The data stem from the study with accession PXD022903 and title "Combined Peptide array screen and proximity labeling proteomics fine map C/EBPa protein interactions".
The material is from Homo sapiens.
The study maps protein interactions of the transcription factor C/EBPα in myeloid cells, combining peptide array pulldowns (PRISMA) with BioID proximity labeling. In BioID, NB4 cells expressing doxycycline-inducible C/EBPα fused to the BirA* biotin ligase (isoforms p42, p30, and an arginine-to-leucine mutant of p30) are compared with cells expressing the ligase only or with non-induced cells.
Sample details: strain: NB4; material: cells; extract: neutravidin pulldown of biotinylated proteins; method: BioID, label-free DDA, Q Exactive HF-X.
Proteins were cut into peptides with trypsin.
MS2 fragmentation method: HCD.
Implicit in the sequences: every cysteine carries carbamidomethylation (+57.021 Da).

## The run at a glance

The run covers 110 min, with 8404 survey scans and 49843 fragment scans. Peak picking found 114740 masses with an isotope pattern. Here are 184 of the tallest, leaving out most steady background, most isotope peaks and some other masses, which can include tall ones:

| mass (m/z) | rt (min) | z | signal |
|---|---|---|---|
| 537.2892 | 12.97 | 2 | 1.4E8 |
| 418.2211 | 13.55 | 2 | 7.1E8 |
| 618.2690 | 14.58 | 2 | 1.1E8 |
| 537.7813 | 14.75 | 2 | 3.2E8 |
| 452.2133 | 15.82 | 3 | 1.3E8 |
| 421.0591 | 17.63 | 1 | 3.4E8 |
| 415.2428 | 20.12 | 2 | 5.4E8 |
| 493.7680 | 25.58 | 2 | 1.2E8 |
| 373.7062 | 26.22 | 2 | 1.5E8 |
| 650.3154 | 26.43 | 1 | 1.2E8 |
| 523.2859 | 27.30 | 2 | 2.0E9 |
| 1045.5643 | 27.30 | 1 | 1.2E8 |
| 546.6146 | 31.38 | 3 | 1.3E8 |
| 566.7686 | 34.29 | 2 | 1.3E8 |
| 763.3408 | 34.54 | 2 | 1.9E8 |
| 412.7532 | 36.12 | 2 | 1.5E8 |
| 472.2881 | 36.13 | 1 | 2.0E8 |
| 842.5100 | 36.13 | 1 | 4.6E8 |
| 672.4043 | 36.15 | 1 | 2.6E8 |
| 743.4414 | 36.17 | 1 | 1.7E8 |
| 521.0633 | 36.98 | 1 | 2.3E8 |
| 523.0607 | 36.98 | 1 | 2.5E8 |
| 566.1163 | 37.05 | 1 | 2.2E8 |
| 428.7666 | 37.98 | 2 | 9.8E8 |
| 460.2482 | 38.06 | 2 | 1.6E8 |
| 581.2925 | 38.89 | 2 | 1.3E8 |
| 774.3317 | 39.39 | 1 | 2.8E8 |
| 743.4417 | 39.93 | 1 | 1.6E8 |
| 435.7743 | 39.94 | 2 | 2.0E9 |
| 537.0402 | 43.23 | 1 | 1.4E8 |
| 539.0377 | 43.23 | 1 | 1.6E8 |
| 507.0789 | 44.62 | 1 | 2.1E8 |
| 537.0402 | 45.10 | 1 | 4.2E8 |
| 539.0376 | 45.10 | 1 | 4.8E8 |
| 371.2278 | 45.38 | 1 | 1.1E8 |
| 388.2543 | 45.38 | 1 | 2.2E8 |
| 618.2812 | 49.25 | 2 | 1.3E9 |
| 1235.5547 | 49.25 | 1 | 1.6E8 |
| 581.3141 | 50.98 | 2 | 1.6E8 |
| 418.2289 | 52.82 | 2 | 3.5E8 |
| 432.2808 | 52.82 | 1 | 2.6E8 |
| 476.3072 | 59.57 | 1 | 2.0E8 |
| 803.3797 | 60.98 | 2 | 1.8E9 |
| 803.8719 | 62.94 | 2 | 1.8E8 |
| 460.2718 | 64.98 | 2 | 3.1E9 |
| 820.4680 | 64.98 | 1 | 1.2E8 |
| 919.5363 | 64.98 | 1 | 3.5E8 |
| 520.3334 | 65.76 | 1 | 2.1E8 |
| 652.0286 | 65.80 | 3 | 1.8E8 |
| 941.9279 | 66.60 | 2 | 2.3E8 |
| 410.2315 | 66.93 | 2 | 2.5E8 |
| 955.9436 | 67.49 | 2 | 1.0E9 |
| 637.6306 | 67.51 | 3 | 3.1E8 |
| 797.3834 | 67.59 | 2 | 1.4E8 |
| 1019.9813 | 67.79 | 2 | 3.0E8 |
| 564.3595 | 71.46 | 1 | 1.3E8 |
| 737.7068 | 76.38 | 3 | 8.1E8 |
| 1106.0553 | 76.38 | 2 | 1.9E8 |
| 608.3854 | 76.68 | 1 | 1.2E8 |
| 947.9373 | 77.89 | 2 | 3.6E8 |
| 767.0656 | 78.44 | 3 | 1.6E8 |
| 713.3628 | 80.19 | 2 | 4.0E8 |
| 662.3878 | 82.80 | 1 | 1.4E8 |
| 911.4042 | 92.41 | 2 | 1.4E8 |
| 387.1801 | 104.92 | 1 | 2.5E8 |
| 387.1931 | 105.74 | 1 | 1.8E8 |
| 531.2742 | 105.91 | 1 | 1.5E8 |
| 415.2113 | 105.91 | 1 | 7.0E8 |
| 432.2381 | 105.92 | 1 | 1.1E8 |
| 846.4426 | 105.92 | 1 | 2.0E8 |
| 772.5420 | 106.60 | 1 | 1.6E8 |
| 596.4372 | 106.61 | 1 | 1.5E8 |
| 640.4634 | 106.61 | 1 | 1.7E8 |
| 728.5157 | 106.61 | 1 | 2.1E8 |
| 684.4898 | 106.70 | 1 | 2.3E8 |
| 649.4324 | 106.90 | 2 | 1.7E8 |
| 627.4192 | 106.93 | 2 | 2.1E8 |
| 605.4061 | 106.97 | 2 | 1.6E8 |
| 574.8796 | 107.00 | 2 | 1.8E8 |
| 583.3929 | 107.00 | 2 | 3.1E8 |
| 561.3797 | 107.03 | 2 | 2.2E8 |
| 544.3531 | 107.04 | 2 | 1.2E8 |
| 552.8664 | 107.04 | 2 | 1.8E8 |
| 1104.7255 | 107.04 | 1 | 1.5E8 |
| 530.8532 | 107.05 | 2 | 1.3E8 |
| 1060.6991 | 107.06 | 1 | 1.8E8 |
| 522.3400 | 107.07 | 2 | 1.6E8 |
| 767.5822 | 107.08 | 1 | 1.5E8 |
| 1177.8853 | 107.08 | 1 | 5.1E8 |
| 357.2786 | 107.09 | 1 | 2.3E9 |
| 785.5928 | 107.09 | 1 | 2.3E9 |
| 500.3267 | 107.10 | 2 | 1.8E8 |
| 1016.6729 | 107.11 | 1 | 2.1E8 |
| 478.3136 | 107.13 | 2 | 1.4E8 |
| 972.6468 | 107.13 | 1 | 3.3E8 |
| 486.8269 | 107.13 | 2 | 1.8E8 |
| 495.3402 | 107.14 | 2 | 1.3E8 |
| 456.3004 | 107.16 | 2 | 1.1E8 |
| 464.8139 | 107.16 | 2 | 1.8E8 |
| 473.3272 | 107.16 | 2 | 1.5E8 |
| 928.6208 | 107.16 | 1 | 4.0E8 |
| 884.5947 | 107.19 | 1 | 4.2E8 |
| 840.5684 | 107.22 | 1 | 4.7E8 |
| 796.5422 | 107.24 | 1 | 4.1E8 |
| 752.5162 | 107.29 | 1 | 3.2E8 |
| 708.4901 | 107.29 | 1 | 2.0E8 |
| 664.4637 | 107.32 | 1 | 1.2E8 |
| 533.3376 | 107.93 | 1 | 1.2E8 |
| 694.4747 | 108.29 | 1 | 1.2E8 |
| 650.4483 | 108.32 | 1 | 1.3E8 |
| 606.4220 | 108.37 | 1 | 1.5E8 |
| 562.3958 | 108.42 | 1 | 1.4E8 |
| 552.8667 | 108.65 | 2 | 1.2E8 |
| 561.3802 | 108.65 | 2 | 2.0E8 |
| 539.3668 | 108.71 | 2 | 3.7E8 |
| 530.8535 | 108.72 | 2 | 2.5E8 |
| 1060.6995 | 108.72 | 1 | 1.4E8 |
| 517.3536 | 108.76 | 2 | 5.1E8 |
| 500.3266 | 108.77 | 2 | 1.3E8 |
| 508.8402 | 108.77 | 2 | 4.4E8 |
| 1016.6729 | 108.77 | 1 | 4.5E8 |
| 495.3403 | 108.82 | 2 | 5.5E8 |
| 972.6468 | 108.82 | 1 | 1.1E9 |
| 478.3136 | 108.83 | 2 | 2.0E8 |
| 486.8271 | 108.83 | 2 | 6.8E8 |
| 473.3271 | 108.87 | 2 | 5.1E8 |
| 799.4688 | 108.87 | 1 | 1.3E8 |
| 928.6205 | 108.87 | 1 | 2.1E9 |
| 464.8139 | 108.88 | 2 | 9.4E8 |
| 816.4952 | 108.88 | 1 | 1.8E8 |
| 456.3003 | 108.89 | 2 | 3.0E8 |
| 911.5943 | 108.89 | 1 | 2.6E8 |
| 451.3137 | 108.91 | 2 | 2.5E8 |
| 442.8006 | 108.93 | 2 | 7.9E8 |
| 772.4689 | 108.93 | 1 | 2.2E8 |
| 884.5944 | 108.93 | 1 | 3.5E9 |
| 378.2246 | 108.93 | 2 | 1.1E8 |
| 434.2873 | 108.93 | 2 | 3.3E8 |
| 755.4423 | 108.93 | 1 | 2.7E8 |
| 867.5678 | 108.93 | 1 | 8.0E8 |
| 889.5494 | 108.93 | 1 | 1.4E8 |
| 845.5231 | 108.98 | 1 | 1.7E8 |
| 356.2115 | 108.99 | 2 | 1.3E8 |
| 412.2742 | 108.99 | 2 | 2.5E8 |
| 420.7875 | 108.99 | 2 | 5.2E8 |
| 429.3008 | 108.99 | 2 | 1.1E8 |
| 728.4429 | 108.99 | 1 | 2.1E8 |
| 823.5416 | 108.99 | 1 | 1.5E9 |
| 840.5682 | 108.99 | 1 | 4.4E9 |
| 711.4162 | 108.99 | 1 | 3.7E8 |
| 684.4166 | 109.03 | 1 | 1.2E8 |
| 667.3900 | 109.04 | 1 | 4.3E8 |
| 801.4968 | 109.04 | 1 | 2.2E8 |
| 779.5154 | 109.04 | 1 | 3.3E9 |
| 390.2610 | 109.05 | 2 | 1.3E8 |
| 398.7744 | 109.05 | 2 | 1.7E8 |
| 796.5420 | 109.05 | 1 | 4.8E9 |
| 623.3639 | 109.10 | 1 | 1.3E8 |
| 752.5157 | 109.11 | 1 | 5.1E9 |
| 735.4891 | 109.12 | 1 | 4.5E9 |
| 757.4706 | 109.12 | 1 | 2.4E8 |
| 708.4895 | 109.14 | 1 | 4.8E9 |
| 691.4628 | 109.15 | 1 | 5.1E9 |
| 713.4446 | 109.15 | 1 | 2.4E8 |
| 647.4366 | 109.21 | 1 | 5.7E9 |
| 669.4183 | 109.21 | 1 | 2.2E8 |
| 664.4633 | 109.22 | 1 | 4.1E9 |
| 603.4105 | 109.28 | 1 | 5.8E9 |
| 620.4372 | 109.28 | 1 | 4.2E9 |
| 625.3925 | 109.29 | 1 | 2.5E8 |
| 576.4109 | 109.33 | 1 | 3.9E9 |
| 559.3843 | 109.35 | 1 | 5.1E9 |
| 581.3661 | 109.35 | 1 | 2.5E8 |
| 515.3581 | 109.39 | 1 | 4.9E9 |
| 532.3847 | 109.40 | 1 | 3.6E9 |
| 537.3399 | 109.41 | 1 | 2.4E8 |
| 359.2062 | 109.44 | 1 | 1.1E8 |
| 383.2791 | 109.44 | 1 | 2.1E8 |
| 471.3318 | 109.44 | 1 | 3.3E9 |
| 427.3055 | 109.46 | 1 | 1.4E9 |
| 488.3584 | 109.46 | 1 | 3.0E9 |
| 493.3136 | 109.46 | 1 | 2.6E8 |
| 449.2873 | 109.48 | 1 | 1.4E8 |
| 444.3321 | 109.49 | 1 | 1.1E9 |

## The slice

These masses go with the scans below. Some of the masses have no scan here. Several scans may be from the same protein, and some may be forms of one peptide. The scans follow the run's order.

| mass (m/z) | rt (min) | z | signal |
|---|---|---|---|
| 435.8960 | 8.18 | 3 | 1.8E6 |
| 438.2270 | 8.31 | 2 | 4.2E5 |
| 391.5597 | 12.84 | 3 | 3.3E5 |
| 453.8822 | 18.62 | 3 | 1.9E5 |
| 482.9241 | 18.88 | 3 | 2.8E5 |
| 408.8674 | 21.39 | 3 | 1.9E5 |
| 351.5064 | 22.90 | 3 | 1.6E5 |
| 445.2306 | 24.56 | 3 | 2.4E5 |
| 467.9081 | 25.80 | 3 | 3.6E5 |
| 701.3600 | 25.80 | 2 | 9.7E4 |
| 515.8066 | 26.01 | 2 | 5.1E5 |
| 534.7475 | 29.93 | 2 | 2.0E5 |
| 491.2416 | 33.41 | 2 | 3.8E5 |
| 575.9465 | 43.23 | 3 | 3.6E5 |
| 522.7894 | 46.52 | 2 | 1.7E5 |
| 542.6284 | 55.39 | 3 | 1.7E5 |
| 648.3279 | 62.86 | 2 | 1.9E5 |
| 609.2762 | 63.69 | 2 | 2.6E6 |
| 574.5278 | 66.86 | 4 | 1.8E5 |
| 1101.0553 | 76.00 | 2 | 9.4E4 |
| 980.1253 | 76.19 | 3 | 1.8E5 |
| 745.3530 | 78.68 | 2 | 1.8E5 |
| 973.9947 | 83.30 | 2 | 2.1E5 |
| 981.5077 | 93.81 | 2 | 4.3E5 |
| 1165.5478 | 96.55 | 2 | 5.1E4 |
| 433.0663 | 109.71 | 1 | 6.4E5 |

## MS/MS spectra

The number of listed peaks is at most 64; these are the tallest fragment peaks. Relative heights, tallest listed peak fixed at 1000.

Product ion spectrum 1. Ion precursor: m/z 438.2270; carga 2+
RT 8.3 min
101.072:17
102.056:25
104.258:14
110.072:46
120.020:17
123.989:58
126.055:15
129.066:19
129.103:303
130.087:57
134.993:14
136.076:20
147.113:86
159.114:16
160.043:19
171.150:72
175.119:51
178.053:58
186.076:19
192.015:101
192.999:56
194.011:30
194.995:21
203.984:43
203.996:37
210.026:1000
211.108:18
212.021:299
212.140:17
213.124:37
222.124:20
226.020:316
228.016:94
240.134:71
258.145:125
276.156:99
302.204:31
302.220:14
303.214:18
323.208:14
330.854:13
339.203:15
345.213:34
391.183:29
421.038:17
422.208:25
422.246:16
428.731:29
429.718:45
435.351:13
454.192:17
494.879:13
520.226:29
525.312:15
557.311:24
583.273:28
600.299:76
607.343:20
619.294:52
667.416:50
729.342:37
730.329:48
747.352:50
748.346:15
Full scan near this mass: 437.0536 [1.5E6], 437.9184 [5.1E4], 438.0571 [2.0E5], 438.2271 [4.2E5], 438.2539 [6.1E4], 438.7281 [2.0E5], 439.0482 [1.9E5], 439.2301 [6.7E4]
Labelled peaks: 129.103: y1-H2O; 258.145: y2-H2O; 276.156: y2; 147.113: y1; 600.299: b5; 130.087: y1-NH3; 747.352: y6; 730.329: y6-NH3; 429.718: prec-NH3^2+; 729.342: b6; 391.183: y3; 520.226: y4; 583.273: b5-NH3; 102.056: E immonium; 339.203: b3-NH3
Possible sequences:
1. KNLEDEK - secure

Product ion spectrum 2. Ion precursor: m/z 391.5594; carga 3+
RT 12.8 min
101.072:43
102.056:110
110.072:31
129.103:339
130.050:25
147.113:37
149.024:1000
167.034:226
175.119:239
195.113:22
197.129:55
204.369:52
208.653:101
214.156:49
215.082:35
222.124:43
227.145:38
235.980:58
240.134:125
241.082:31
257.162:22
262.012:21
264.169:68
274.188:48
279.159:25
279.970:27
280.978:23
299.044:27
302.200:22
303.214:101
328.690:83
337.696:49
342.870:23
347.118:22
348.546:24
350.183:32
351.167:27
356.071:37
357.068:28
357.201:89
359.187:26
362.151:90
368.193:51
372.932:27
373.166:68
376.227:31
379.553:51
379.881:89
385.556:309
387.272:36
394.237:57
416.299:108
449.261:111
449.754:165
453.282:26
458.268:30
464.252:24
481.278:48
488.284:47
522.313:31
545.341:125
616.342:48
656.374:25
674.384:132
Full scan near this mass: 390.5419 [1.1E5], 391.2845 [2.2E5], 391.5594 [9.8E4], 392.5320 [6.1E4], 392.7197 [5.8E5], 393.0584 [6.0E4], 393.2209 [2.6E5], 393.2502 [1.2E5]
Labelled peaks: 385.556: prec-H2O^3+; 175.119: y1; 449.754: y7-NH3^2+; 674.384: y5; 240.134: b2-H2O; 545.341: y4; 449.261: y7-H2O^2+; 102.056: a1; 416.299: y3; 208.653: y3^2+; 303.214: y2; 328.690: y5-H2O^2+; 264.169: y4-H2O^2+; 394.237: y6^2+; 368.193: b3-H2O; 337.696: y5^2+; 481.278: b4-H2O; 101.072: Q immonium; 522.313: y8^2+; 458.268: y7^2+; 656.374: y5-H2O; 348.546: y8^3+
Possible sequences:
1. EKQIEELKR - secure

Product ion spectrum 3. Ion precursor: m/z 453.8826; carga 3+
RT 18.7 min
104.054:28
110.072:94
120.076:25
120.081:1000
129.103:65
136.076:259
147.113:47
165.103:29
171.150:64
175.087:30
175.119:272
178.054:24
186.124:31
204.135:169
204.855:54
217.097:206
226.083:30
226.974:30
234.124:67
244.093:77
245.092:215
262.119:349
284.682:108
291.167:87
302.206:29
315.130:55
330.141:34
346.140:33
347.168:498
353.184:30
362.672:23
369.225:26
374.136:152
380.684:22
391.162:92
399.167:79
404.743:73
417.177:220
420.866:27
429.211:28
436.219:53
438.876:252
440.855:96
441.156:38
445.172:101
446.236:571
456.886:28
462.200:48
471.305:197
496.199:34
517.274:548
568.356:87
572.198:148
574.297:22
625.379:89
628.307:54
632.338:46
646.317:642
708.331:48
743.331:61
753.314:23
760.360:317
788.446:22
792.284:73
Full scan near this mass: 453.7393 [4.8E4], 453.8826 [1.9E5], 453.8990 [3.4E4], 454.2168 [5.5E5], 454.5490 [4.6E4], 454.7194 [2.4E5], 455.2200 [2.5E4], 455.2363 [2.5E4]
Labelled peaks: 175.119: y1; 136.076: Y immonium; 471.305: y4; 572.198: b5; 284.682: y5^2+; 445.172: b8^2+; 110.072: H immonium; 625.379: y6; 568.356: y5; 792.284: b7; 441.156: b4; 104.054: M immonium; 788.446: y7
Possible sequences:
1. HMDGMYGPPAKR - secure

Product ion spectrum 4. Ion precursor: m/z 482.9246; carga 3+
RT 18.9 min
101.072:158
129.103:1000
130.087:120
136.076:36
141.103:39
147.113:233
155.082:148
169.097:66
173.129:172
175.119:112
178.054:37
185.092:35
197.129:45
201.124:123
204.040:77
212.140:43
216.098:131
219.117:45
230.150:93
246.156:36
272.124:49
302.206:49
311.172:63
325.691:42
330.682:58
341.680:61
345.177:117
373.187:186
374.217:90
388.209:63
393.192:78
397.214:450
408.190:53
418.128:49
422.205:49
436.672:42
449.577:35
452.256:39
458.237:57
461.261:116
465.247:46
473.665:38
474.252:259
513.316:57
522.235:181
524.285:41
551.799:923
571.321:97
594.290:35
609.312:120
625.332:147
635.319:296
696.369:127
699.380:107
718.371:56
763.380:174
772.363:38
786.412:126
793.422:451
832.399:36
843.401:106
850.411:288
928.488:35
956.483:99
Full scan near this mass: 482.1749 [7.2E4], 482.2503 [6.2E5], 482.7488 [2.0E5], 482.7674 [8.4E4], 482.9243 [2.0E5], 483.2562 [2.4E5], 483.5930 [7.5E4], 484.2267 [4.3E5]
Labelled peaks: 129.103: y1-H2O; 551.799: y9^2+; 147.113: y1; 609.312: y10^2+; 130.087: y1-NH3; 345.177: b3; 230.150: b2; 212.140: b2-H2O; 772.363: PPRYEE internal; 136.076: Y immonium; 594.290: b10^2+
Possible sequences:
1. TKDPPRYEEAIK - probable

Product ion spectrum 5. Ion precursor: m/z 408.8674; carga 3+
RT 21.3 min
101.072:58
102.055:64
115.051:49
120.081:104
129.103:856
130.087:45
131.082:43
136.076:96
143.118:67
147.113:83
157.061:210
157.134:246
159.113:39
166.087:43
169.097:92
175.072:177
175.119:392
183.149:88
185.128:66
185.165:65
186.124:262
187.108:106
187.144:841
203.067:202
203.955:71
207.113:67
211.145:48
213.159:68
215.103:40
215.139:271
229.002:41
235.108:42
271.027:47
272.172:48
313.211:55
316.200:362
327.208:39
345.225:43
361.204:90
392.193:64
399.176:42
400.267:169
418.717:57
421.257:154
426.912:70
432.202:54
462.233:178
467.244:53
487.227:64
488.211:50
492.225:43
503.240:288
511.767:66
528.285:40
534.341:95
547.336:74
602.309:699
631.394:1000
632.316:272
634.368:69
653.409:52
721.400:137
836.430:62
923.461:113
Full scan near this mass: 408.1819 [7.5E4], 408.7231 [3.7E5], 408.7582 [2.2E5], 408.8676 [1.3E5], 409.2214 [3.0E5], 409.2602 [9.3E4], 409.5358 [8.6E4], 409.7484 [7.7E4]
Labelled peaks: 175.119: y1; 203.067: b2; 462.233: y8^2+; 175.072: a2; 400.267: y3; 721.400: y6; 923.461: y8; 120.081: F immonium; 361.204: y6^2+; 547.336: y4; 634.368: y5; 511.767: y9^2+; 836.430: y7; 418.717: y7^2+
Possible sequences:
1. SDVSDSSFPKR - secure

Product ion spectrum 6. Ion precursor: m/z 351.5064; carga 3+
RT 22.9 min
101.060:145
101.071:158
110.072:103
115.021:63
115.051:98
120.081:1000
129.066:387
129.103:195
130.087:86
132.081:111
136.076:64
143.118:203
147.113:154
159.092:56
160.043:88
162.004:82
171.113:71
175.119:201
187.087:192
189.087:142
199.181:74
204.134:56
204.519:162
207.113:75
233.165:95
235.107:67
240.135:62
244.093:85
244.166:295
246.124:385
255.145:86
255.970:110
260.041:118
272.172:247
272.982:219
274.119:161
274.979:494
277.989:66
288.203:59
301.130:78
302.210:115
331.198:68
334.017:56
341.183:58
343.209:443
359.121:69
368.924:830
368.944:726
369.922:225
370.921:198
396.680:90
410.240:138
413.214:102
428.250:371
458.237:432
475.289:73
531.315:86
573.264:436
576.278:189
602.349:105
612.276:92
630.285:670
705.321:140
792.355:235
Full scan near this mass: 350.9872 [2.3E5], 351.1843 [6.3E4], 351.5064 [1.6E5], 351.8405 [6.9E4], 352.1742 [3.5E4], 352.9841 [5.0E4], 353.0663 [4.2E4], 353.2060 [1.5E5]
Labelled peaks: 120.081: F immonium; 792.355: y6; 129.103: y1-H2O; 576.278: y4; 147.113: y1; 705.321: y5; 110.072: H immonium; 413.214: y3; 233.165: a2; 396.680: y6^2+; 130.087: y1-NH3; 207.113: y3^2+; 136.076: Y immonium
Possible sequences:
1. LFSEYHEK - secure

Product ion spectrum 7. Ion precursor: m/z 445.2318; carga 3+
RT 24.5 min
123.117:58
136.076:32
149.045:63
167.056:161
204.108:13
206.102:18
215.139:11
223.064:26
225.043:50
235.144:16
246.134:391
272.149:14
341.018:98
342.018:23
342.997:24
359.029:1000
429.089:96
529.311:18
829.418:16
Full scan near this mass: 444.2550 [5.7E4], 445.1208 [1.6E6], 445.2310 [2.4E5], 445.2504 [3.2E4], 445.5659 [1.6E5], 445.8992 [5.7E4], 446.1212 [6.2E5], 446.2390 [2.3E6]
Labelled peaks: 136.076: Y immonium; 529.311: y4; 829.418: y7; 235.144: a2
Possible sequences:
1. VYELGNEPERK - uncertain

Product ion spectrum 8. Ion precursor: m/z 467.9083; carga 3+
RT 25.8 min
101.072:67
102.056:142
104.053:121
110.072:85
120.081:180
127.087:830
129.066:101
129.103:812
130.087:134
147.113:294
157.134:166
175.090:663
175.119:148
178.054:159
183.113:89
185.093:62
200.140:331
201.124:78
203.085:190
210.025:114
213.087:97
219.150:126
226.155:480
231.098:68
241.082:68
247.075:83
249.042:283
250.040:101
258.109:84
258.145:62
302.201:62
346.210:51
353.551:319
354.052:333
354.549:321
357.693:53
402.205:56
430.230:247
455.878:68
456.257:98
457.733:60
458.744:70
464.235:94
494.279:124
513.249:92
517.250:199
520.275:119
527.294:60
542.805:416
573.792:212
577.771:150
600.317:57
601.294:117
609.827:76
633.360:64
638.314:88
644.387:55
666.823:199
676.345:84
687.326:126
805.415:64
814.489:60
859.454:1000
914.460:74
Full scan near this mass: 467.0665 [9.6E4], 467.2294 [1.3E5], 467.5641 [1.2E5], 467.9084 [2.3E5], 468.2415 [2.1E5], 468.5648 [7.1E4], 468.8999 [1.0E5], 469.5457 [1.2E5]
Labelled peaks: 859.454: y8; 129.103: y1-H2O; 175.090: a2; 542.805: y10^2+; 147.113: y1; 430.230: y8^2+; 203.085: b2; 102.056: E immonium; 130.087: y1-NH3; 494.279: y9^2+; 104.053: M immonium; 520.275: y5; 101.072: Q immonium; 633.360: y6; 258.145: y2-NH3; 600.317: y11^2+; 346.210: y3
Possible sequences:
1. AMDPKPELSSAQK - secure

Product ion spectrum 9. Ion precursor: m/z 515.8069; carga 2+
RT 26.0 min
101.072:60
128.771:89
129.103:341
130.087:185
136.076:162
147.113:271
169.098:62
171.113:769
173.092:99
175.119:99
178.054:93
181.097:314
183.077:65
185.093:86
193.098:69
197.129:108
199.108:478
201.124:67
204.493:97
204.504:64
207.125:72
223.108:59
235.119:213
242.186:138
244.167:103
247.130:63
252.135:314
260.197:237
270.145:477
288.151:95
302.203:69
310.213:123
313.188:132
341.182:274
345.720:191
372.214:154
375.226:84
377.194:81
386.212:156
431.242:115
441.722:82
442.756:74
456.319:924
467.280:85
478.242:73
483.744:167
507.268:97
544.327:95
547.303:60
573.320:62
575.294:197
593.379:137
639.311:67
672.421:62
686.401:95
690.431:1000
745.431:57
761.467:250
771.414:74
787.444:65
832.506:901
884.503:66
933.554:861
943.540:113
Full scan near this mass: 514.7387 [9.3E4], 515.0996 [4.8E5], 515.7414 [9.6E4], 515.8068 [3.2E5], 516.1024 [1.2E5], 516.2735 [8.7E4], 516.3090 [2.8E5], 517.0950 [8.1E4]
Labelled peaks: 690.431: y6; 456.319: y4; 832.506: y8; 933.554: y9; 171.113: a2; 199.108: b2; 270.145: b3; 129.103: y1-H2O; 181.097: b2-H2O; 252.135: b3-H2O; 341.182: b4; 147.113: y1; 761.467: y7; 260.197: y2; 235.119: PH internal; 575.294: b6; 345.720: y6^2+; 130.087: y1-NH3; 386.212: b8^2+; 242.186: y2-H2O; 593.379: y5; 313.188: a4; 310.213: PVL internal; 431.242: PHPV internal; 197.129: PV internal; 173.092: TA internal; 544.327: PHPVL internal; 288.151: b6^2+; 467.280: y9^2+; 377.194: AAPH internal; 771.414: b8; 442.756: b9^2+; 207.125: PH-CO internal; 884.503: b9; 169.098: AP internal; 547.303: a6
Possible sequences:
1. PTAAPHPVLK - secure

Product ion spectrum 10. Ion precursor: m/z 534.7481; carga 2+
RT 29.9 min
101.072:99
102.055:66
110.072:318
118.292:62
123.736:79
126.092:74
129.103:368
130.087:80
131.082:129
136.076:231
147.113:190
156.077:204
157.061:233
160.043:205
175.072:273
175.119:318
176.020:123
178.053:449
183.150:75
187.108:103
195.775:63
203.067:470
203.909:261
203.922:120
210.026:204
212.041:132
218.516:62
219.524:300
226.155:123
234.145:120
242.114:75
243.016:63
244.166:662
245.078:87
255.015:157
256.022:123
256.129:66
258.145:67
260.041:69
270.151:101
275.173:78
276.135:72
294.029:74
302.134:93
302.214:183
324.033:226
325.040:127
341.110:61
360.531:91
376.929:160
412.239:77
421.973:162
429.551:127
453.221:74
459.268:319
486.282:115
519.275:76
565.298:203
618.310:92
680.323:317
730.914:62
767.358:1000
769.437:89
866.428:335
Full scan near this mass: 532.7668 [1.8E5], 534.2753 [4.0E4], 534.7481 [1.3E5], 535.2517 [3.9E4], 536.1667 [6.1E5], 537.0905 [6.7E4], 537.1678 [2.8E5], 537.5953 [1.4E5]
Relative to scan 5, this peptide measures about 156.10 Da lighter. Shared peaks include that scan's b2. Moved by the same mass: that scan's y3 to 244.166 (y2 here), y6 to 565.298 (y5 here), y7 to 680.323 (y6 here), y8 to 767.358 (y7 here).
Labelled peaks: 767.358: y7; 244.166: y2; 203.067: b2; 129.103: y1-H2O; 866.428: y8; 680.323: y6; 175.072: a2; 565.298: y5; 147.113: y1; 226.155: y2-H2O; 302.134: b3; 130.087: y1-NH3
Possible sequences:
1. SDVSDSSFPK - secure

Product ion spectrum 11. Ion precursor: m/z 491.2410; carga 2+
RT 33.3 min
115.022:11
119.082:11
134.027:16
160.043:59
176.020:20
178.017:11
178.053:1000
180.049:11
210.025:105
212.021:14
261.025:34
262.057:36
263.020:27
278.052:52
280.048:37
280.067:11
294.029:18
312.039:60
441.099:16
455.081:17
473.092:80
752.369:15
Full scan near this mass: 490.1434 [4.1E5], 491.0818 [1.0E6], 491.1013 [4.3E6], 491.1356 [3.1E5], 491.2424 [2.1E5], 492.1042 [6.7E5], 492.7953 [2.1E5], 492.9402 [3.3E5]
Labelled peaks: 752.369: y6
Possible sequences:
1. TQMEMLTK - uncertain

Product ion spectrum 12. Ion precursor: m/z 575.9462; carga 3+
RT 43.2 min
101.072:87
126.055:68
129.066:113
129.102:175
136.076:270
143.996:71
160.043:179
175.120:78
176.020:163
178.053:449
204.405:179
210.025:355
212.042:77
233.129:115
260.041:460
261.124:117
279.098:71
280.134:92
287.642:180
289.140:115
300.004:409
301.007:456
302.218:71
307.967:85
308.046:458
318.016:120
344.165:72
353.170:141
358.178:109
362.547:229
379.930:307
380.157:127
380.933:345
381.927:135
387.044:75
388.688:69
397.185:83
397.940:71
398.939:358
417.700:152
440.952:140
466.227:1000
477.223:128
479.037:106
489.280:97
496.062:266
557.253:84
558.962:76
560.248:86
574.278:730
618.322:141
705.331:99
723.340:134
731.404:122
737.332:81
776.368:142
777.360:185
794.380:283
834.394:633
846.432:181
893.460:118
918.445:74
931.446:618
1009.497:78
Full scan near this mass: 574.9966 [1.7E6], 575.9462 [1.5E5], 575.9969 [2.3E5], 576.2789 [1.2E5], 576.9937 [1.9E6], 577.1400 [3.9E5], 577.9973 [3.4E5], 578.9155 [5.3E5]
Labelled peaks: 466.227: y8^2+; 574.278: y5; 834.394: y7; 931.446: y8; 794.380: b9; 136.076: Y immonium; 777.360: b9-NH3; 287.642: y5^2+; 417.700: y7^2+; 776.368: b9-H2O; 723.340: b8; 477.223: y4; 380.157: b5-NH3; 358.178: PPY internal; 705.331: b8-H2O; 101.072: a1; 557.253: y5-NH3; 397.185: b5; 175.120: y1
Possible sequences:
1. QGPGGPTQAPPYPGMNR via the M+1 peak - secure

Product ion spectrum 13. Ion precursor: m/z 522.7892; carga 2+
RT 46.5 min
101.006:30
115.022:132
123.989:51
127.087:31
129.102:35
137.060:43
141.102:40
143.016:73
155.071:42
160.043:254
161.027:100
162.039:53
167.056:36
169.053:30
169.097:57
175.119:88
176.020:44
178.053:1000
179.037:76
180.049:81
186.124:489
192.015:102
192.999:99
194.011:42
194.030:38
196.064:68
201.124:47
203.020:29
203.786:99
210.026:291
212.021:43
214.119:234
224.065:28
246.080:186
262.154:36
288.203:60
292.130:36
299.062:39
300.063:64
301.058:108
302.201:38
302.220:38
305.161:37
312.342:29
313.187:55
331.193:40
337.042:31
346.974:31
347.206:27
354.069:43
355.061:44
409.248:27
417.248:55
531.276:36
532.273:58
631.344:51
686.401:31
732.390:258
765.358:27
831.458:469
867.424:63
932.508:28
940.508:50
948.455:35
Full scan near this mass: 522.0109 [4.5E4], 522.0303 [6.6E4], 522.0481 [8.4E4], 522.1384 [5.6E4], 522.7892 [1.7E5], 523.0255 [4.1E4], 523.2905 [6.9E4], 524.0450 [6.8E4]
Labelled peaks: 186.124: a2; 831.458: y7; 732.390: y6; 214.119: b2; 175.119: y1; 288.203: y2; 532.273: y4; 417.248: y3; 313.187: b3; 631.344: y5
Possible sequences:
1. NVVTVDELR - secure

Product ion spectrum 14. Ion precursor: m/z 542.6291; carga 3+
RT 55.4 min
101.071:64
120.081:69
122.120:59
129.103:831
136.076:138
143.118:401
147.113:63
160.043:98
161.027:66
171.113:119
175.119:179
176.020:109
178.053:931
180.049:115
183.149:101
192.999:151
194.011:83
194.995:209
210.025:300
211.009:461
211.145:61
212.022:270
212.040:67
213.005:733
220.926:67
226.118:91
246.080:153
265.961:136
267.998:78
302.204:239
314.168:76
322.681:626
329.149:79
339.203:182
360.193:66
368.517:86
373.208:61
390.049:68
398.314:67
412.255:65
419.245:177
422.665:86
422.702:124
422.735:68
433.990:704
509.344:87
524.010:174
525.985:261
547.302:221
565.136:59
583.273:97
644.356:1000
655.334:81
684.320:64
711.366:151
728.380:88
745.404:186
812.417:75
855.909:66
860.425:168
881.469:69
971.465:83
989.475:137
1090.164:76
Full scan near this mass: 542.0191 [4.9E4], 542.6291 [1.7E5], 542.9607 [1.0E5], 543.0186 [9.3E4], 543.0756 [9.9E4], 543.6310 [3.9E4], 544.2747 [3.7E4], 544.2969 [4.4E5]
Labelled peaks: 644.356: y5; 322.681: y5^2+; 143.118: a2; 547.302: y4; 745.404: y6; 339.203: PLQ internal; 175.119: y1; 419.245: y3; 860.425: y7; 989.475: y8; 171.113: b2; 583.273: PLQED internal; 728.380: y12^2+; 509.344: b5; 971.465: y8-H2O; 655.334: y11-H2O^2+; 314.168: y5-NH3^2+; 881.469: b8; 101.071: Q immonium; 684.320: PLQEDT internal; 373.208: y6^2+
Possible sequences:
1. GLKPLQEDTPQLMR - secure

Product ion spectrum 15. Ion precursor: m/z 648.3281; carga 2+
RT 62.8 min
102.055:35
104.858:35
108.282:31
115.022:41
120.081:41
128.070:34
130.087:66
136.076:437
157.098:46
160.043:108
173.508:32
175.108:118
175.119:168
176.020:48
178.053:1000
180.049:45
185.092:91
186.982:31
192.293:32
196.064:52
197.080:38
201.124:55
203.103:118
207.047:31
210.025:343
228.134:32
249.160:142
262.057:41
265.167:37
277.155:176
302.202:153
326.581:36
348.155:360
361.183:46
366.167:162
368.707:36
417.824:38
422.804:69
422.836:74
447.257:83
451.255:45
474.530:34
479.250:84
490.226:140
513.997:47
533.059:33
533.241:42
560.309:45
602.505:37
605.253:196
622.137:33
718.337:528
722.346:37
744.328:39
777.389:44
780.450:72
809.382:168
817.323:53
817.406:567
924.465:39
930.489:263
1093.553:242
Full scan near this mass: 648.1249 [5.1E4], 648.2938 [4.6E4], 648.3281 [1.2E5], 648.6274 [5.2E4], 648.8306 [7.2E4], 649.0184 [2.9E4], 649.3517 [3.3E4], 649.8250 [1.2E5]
Labelled peaks: 817.406: y7; 718.337: y6; 136.076: Y immonium; 348.155: b3-H2O; 930.489: y8; 1093.553: y9; 605.253: y5; 277.155: YL internal; 175.119: y1; 366.167: b3; 249.160: YL-CO internal; 490.226: y4; 203.103: b2; 175.108: a2; 185.092: b2-H2O; 479.250: b4; 361.183: y3; 560.309: b5-H2O; 451.255: a4; 102.055: E immonium
Possible sequences:
1. TTYLVLDEADR - secure

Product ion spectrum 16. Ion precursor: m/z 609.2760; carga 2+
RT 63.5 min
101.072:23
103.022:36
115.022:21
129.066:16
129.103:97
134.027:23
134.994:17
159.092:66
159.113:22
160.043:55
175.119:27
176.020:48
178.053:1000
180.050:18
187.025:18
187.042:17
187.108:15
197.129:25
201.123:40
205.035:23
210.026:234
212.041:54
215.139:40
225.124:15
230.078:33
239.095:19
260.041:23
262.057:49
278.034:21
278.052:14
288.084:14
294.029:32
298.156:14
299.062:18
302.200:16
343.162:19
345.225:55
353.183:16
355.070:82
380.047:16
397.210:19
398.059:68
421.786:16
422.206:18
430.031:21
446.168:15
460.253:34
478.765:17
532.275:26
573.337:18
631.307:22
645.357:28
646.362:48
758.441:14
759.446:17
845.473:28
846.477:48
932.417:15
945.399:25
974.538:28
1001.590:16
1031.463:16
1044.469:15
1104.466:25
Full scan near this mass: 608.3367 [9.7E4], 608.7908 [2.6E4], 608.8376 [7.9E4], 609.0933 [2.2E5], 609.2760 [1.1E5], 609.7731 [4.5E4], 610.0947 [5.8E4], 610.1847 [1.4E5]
Labelled peaks: no assignments
Possible sequences: not identified

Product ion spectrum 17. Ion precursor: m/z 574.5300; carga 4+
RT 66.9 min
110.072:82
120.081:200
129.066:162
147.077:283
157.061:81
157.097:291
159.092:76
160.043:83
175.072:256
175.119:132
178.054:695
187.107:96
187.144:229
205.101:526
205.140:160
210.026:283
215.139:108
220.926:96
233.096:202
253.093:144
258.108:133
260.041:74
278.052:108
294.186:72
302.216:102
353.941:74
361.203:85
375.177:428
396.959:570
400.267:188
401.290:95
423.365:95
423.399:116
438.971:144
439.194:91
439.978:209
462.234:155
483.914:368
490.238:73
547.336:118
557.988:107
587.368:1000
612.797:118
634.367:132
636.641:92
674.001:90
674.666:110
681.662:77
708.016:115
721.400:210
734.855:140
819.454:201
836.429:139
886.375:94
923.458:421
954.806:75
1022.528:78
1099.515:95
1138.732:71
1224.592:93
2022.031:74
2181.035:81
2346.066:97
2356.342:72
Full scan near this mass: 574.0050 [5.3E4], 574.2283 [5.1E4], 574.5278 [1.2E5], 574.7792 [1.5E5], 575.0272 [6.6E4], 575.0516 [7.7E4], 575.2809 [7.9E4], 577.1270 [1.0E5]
Relative to scan 5, the neutral mass is about 1070.51 Da heavier. Shared peaks include that scan's y3, y4, y5, y6, y6^2+, y7, y8 and y8^2+.
Labelled peaks: 923.458: y8; 147.077: a2; 175.072: b2; 721.400: y6; 120.081: F immonium; 400.267: y3; 462.234: y8^2+; 734.855: y13^2+; 836.429: y7; 258.108: b3-H2O; 175.119: y1; 634.367: y5; 612.797: y11^2+; 547.336: y4; 1224.592: y11; 439.194: SVHD internal; 674.001: y18^3+; 361.203: y6^2+; 110.072: H immonium; 157.061: b2-H2O; 1022.528: y9; 490.238: y13^3+
Possible sequences:
1. SSTISVHDPFSDVSDSSFPKR - secure

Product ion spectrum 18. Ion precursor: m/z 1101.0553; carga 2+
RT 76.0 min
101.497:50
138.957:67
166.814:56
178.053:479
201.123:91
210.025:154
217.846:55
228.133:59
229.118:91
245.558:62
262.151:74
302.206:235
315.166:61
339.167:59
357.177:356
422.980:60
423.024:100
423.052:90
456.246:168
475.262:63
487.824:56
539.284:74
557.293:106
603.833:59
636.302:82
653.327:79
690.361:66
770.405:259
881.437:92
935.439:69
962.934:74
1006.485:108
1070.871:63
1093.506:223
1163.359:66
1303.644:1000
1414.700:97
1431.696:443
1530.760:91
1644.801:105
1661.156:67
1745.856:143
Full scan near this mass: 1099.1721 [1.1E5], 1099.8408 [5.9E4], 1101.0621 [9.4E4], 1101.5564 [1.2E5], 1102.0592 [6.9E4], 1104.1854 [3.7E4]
Labelled peaks: 1303.644: y13; 1431.696: y14; 357.177: b3; 770.405: b7; 1093.506: y11; 456.246: b4; 1745.856: y17; 557.293: b5; 1644.801: y16; 881.437: b8-NH3; 201.123: a2; 229.118: b2; 1530.760: y15; 653.327: b6-H2O; 262.151: y2; 539.284: b5-H2O; 935.439: y9; 475.262: y5; 315.166: VTN internal; 228.133: QV internal; 339.167: b3-H2O
Possible sequences:
1. DLQVTNVQPLSANMSQGGVSR - secure

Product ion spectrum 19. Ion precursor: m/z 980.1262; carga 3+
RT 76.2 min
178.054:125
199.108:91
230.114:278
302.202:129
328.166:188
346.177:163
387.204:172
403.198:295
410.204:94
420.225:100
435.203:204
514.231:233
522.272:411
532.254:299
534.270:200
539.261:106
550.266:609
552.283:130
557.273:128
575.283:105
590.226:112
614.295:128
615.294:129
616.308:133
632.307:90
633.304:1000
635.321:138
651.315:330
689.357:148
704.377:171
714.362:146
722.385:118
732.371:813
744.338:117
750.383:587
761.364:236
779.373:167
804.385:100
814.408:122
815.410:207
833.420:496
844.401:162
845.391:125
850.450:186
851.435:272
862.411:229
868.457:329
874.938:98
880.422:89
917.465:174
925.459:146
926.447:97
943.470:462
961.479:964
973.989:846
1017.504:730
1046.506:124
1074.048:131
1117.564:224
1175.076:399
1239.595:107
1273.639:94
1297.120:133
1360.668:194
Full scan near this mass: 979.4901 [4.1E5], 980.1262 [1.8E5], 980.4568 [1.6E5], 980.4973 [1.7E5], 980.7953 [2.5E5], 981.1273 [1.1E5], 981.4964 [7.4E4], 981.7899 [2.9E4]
Labelled peaks: 973.989: y18^2+; 1017.504: y19^2+; 1175.076: y22^2+; 1117.564: y21^2+; 1360.668: y12; 917.465: y8; 689.357: y6; 925.459: y17^2+; 1074.048: y20^2+; 1046.506: y9; 590.226: b5; 1239.595: y23^2+; 804.385: y7; 874.938: y16^2+; 1273.639: y11
Possible sequences:
1. MTNNEDSLSPTSSTLSNLELDAAEKDR - secure

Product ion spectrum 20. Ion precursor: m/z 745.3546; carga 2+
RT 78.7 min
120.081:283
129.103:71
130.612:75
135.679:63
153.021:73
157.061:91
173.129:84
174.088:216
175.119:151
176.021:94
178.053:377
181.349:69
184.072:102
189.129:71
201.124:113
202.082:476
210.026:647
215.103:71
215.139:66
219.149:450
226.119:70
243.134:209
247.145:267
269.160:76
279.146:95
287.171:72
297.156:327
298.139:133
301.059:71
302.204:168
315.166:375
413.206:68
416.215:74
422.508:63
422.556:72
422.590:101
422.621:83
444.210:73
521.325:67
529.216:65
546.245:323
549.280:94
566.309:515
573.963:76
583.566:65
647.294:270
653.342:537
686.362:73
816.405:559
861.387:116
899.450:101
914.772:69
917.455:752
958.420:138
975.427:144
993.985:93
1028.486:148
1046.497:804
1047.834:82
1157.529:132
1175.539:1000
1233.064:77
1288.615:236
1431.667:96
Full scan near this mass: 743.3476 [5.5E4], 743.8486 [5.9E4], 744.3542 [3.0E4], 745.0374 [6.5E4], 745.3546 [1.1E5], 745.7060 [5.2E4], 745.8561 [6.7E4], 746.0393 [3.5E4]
Labelled peaks: 1175.539: y9; 1046.497: y8; 917.455: y7; 816.405: y6; 653.342: y5; 566.309: y4; 202.082: b2; 315.166: b3; 297.156: b3-H2O; 120.081: F immonium; 1288.615: y10; 174.088: a2; 243.134: LE internal; 175.119: y1; 1028.486: y8-H2O; 298.139: b3-NH3; 1157.529: y9-H2O; 201.124: SL internal; 184.072: b2-H2O; 899.450: y7-H2O; 549.280: y4-NH3; 173.129: SL-CO internal; 416.215: a4; 444.210: b4; 287.171: a3; 215.139: LE-CO internal
Possible sequences:
1. NSLEETYSPFFR - secure

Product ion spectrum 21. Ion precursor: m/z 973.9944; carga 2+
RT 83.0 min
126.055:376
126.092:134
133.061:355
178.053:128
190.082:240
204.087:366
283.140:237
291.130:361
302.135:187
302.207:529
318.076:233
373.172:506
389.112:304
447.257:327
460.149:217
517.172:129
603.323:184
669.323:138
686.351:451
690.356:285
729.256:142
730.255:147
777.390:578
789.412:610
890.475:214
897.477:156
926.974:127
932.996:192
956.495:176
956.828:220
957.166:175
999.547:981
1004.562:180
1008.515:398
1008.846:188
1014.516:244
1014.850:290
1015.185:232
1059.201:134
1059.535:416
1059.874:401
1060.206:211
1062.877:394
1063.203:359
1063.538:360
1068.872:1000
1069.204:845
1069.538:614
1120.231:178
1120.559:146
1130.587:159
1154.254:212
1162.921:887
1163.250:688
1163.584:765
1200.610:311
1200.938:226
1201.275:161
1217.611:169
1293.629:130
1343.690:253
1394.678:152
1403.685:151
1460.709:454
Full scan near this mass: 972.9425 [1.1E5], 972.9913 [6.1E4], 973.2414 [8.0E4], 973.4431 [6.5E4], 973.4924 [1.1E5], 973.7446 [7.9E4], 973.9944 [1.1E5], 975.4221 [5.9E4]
Labelled peaks: 999.547: y9; 789.412: y7; 373.172: b4; 1460.709: y14; 302.135: b3; 1217.611: y11; 1130.587: y10; 1403.685: y13
Possible sequences:
1. SVDAIGGESMPIPTIDTSR via the M+1 peak - probable

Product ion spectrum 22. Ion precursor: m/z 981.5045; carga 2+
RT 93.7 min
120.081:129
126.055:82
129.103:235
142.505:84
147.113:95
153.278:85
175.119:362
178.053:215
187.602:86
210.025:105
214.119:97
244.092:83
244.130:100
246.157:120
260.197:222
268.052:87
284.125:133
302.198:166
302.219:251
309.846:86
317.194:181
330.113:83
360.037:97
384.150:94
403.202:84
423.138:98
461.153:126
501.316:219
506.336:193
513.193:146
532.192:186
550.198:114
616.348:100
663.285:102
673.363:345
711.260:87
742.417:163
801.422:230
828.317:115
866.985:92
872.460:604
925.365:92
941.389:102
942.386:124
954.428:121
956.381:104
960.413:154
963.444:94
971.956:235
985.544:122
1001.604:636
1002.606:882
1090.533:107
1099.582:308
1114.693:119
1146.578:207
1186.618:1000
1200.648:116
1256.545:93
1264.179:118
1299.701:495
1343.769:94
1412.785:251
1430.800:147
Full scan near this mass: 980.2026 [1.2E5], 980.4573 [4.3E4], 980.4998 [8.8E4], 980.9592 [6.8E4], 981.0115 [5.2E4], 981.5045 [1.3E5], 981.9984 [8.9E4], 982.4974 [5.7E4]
Labelled peaks: 1186.618: y12; 872.460: y9; 1299.701: y13; 175.119: y1; 673.363: y7; 1099.582: y11; 1412.785: y14; 801.422: y8; 501.316: y5; 532.192: b5-H2O; 317.194: y3; 742.417: y15^2+; 960.413: b9-NH3; 461.153: b4-H2O; 985.544: y10; 246.157: y2; 550.198: b5; 1090.533: b10; 663.285: b6; 616.348: y6; 403.202: SMAL internal; 330.113: b3-H2O; 244.092: GDA internal
Possible sequences:
1. EMSMALLSNLAQGDALAAR - probable

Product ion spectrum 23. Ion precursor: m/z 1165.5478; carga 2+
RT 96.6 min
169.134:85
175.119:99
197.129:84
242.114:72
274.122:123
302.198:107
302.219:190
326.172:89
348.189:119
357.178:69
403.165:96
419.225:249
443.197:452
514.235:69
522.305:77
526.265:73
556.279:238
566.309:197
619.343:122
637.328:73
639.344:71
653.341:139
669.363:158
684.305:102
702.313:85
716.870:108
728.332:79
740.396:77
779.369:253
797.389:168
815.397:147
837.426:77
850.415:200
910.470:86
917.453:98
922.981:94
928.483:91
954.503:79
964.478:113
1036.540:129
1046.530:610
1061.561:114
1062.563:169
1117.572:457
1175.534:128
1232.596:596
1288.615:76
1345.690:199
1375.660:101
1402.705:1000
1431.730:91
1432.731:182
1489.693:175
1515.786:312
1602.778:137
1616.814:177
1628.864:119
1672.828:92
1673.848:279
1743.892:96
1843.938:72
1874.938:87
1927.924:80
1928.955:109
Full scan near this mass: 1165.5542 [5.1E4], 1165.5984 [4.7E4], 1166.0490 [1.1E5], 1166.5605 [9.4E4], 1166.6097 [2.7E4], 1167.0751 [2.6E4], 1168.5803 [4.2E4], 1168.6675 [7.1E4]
Against scan 20, the neutral mass is about 840.39 Da heavier. The peaks in common include that scan's y1, y4, y5, y7, y9 and y10.
Labelled peaks: 566.309: y4; 1489.693: y12; 653.341: y5; 1602.778: y13; 1175.534: y9; 274.122: b2; 964.478: y16^2+; 1375.660: y11; 175.119: y1; 917.453: y7; 403.165: b3; 1927.924: y16; 728.332: b6; 1288.615: y10
Possible sequences:
1. LCEPEVLNSLEETYSPFFR - probable
Probably mixed in: STAPVMDLLGLDAPVACSIANSK (2+, m/z 1165.60): 348.189: y3; 357.178: b4; 419.225: y4; 619.343: y6; 702.313: b7; 779.369: y7; 815.397: b8; 850.415: y8; 928.483: b9; 1046.530: y10; 1117.572: y11; 1232.596: y12; 1402.705: y14; 1515.786: y15; 1628.864: y16; 1743.892: y17; 1874.938: y18

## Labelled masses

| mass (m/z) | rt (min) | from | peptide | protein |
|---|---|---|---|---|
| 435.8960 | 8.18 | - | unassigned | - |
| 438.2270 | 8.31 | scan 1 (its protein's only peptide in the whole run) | KNLEDEK | THAP5 (rests on one peptide) |
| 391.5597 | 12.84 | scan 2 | EKQIEELKR | MRTFB |
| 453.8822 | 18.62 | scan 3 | HMDGMYGPPAKR | ARID1B |
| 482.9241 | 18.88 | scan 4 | TKDPPRYEEAIK | MRTFB |
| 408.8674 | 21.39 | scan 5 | SDVSDSSFPKR | ARID1B |
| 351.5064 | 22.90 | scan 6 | LFSEYHEK | HDHD5 |
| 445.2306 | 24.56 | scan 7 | VYELGNEPERK (uncertain) | ARID1B, if the peptide is right |
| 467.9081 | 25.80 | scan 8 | AMDPKPELSSAQK | HIVEP1 |
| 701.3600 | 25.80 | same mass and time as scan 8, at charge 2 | AMDPKPELSSAQK | HIVEP1 |
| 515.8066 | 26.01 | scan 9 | PTAAPHPVLK | GATAD2A |
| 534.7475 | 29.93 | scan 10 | SDVSDSSFPK | ARID1B |
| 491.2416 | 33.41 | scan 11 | TQMEMLTK (uncertain) | RAD50, if the peptide is right |
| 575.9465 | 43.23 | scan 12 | QGPGGPTQAPPYPGMNR via the M+1 peak | ARID1B |
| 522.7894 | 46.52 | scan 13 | NVVTVDELR | HDHD5 |
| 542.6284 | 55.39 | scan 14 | GLKPLQEDTPQLMR | RASSF2 |
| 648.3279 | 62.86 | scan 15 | TTYLVLDEADR | DDX5 |
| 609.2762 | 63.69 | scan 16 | unassigned | - |
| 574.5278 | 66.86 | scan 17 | SSTISVHDPFSDVSDSSFPKR | ARID1B |
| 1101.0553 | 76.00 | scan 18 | DLQVTNVQPLSANMSQGGVSR | HIVEP1 |
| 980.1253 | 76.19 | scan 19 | MTNNEDSLSPTSSTLSNLELDAAEKDR | MRTFB |
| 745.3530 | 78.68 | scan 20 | NSLEETYSPFFR | ZC3H14 |
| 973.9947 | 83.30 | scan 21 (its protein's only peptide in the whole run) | SVDAIGGESMPIPTIDTSR via the M+1 peak | PAPOLG (rests on one peptide) |
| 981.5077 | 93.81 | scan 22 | EMSMALLSNLAQGDALAAR | ARID1B |
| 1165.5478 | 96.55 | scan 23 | LCEPEVLNSLEETYSPFFR | ZC3H14 |
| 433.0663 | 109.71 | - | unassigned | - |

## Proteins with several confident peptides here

- Scans 2, 4 and 19: 3 peptides of Myocardin-related transcription factor B (MRTFB, Q9ULH7). These scans cover residues 535-561, 567-575 and 868-879 of its 1088 residues.
- Scans 3, 5, 10, 12, 17 and 22: 6 peptides of AT-rich interactive domain-containing protein 1B (ARID1B, Q8NFD5). These scans cover residues 1301-1321, 1445-1456, 1549-1565 and 2199-2217 of its 2319 residues. Scan 7 may belong here too.
- Scans 6 and 13: 2 peptides of Haloacid dehalogenase-like hydrolase domain-containing 5 (HDHD5, Q9BXW7). These scans cover residues 125-132 and 153-161 of its 423 residues.
- Scans 8 and 18: 2 peptides of Zinc finger protein 40 (HIVEP1, P15822). These scans cover residues 580-592 and 595-615 of its 2718 residues.
- Scans 20 and 23: 2 peptides of Zinc finger CCCH domain-containing protein 14 (ZC3H14, Q6PJT7). These scans cover residues 260-278 of its 736 residues.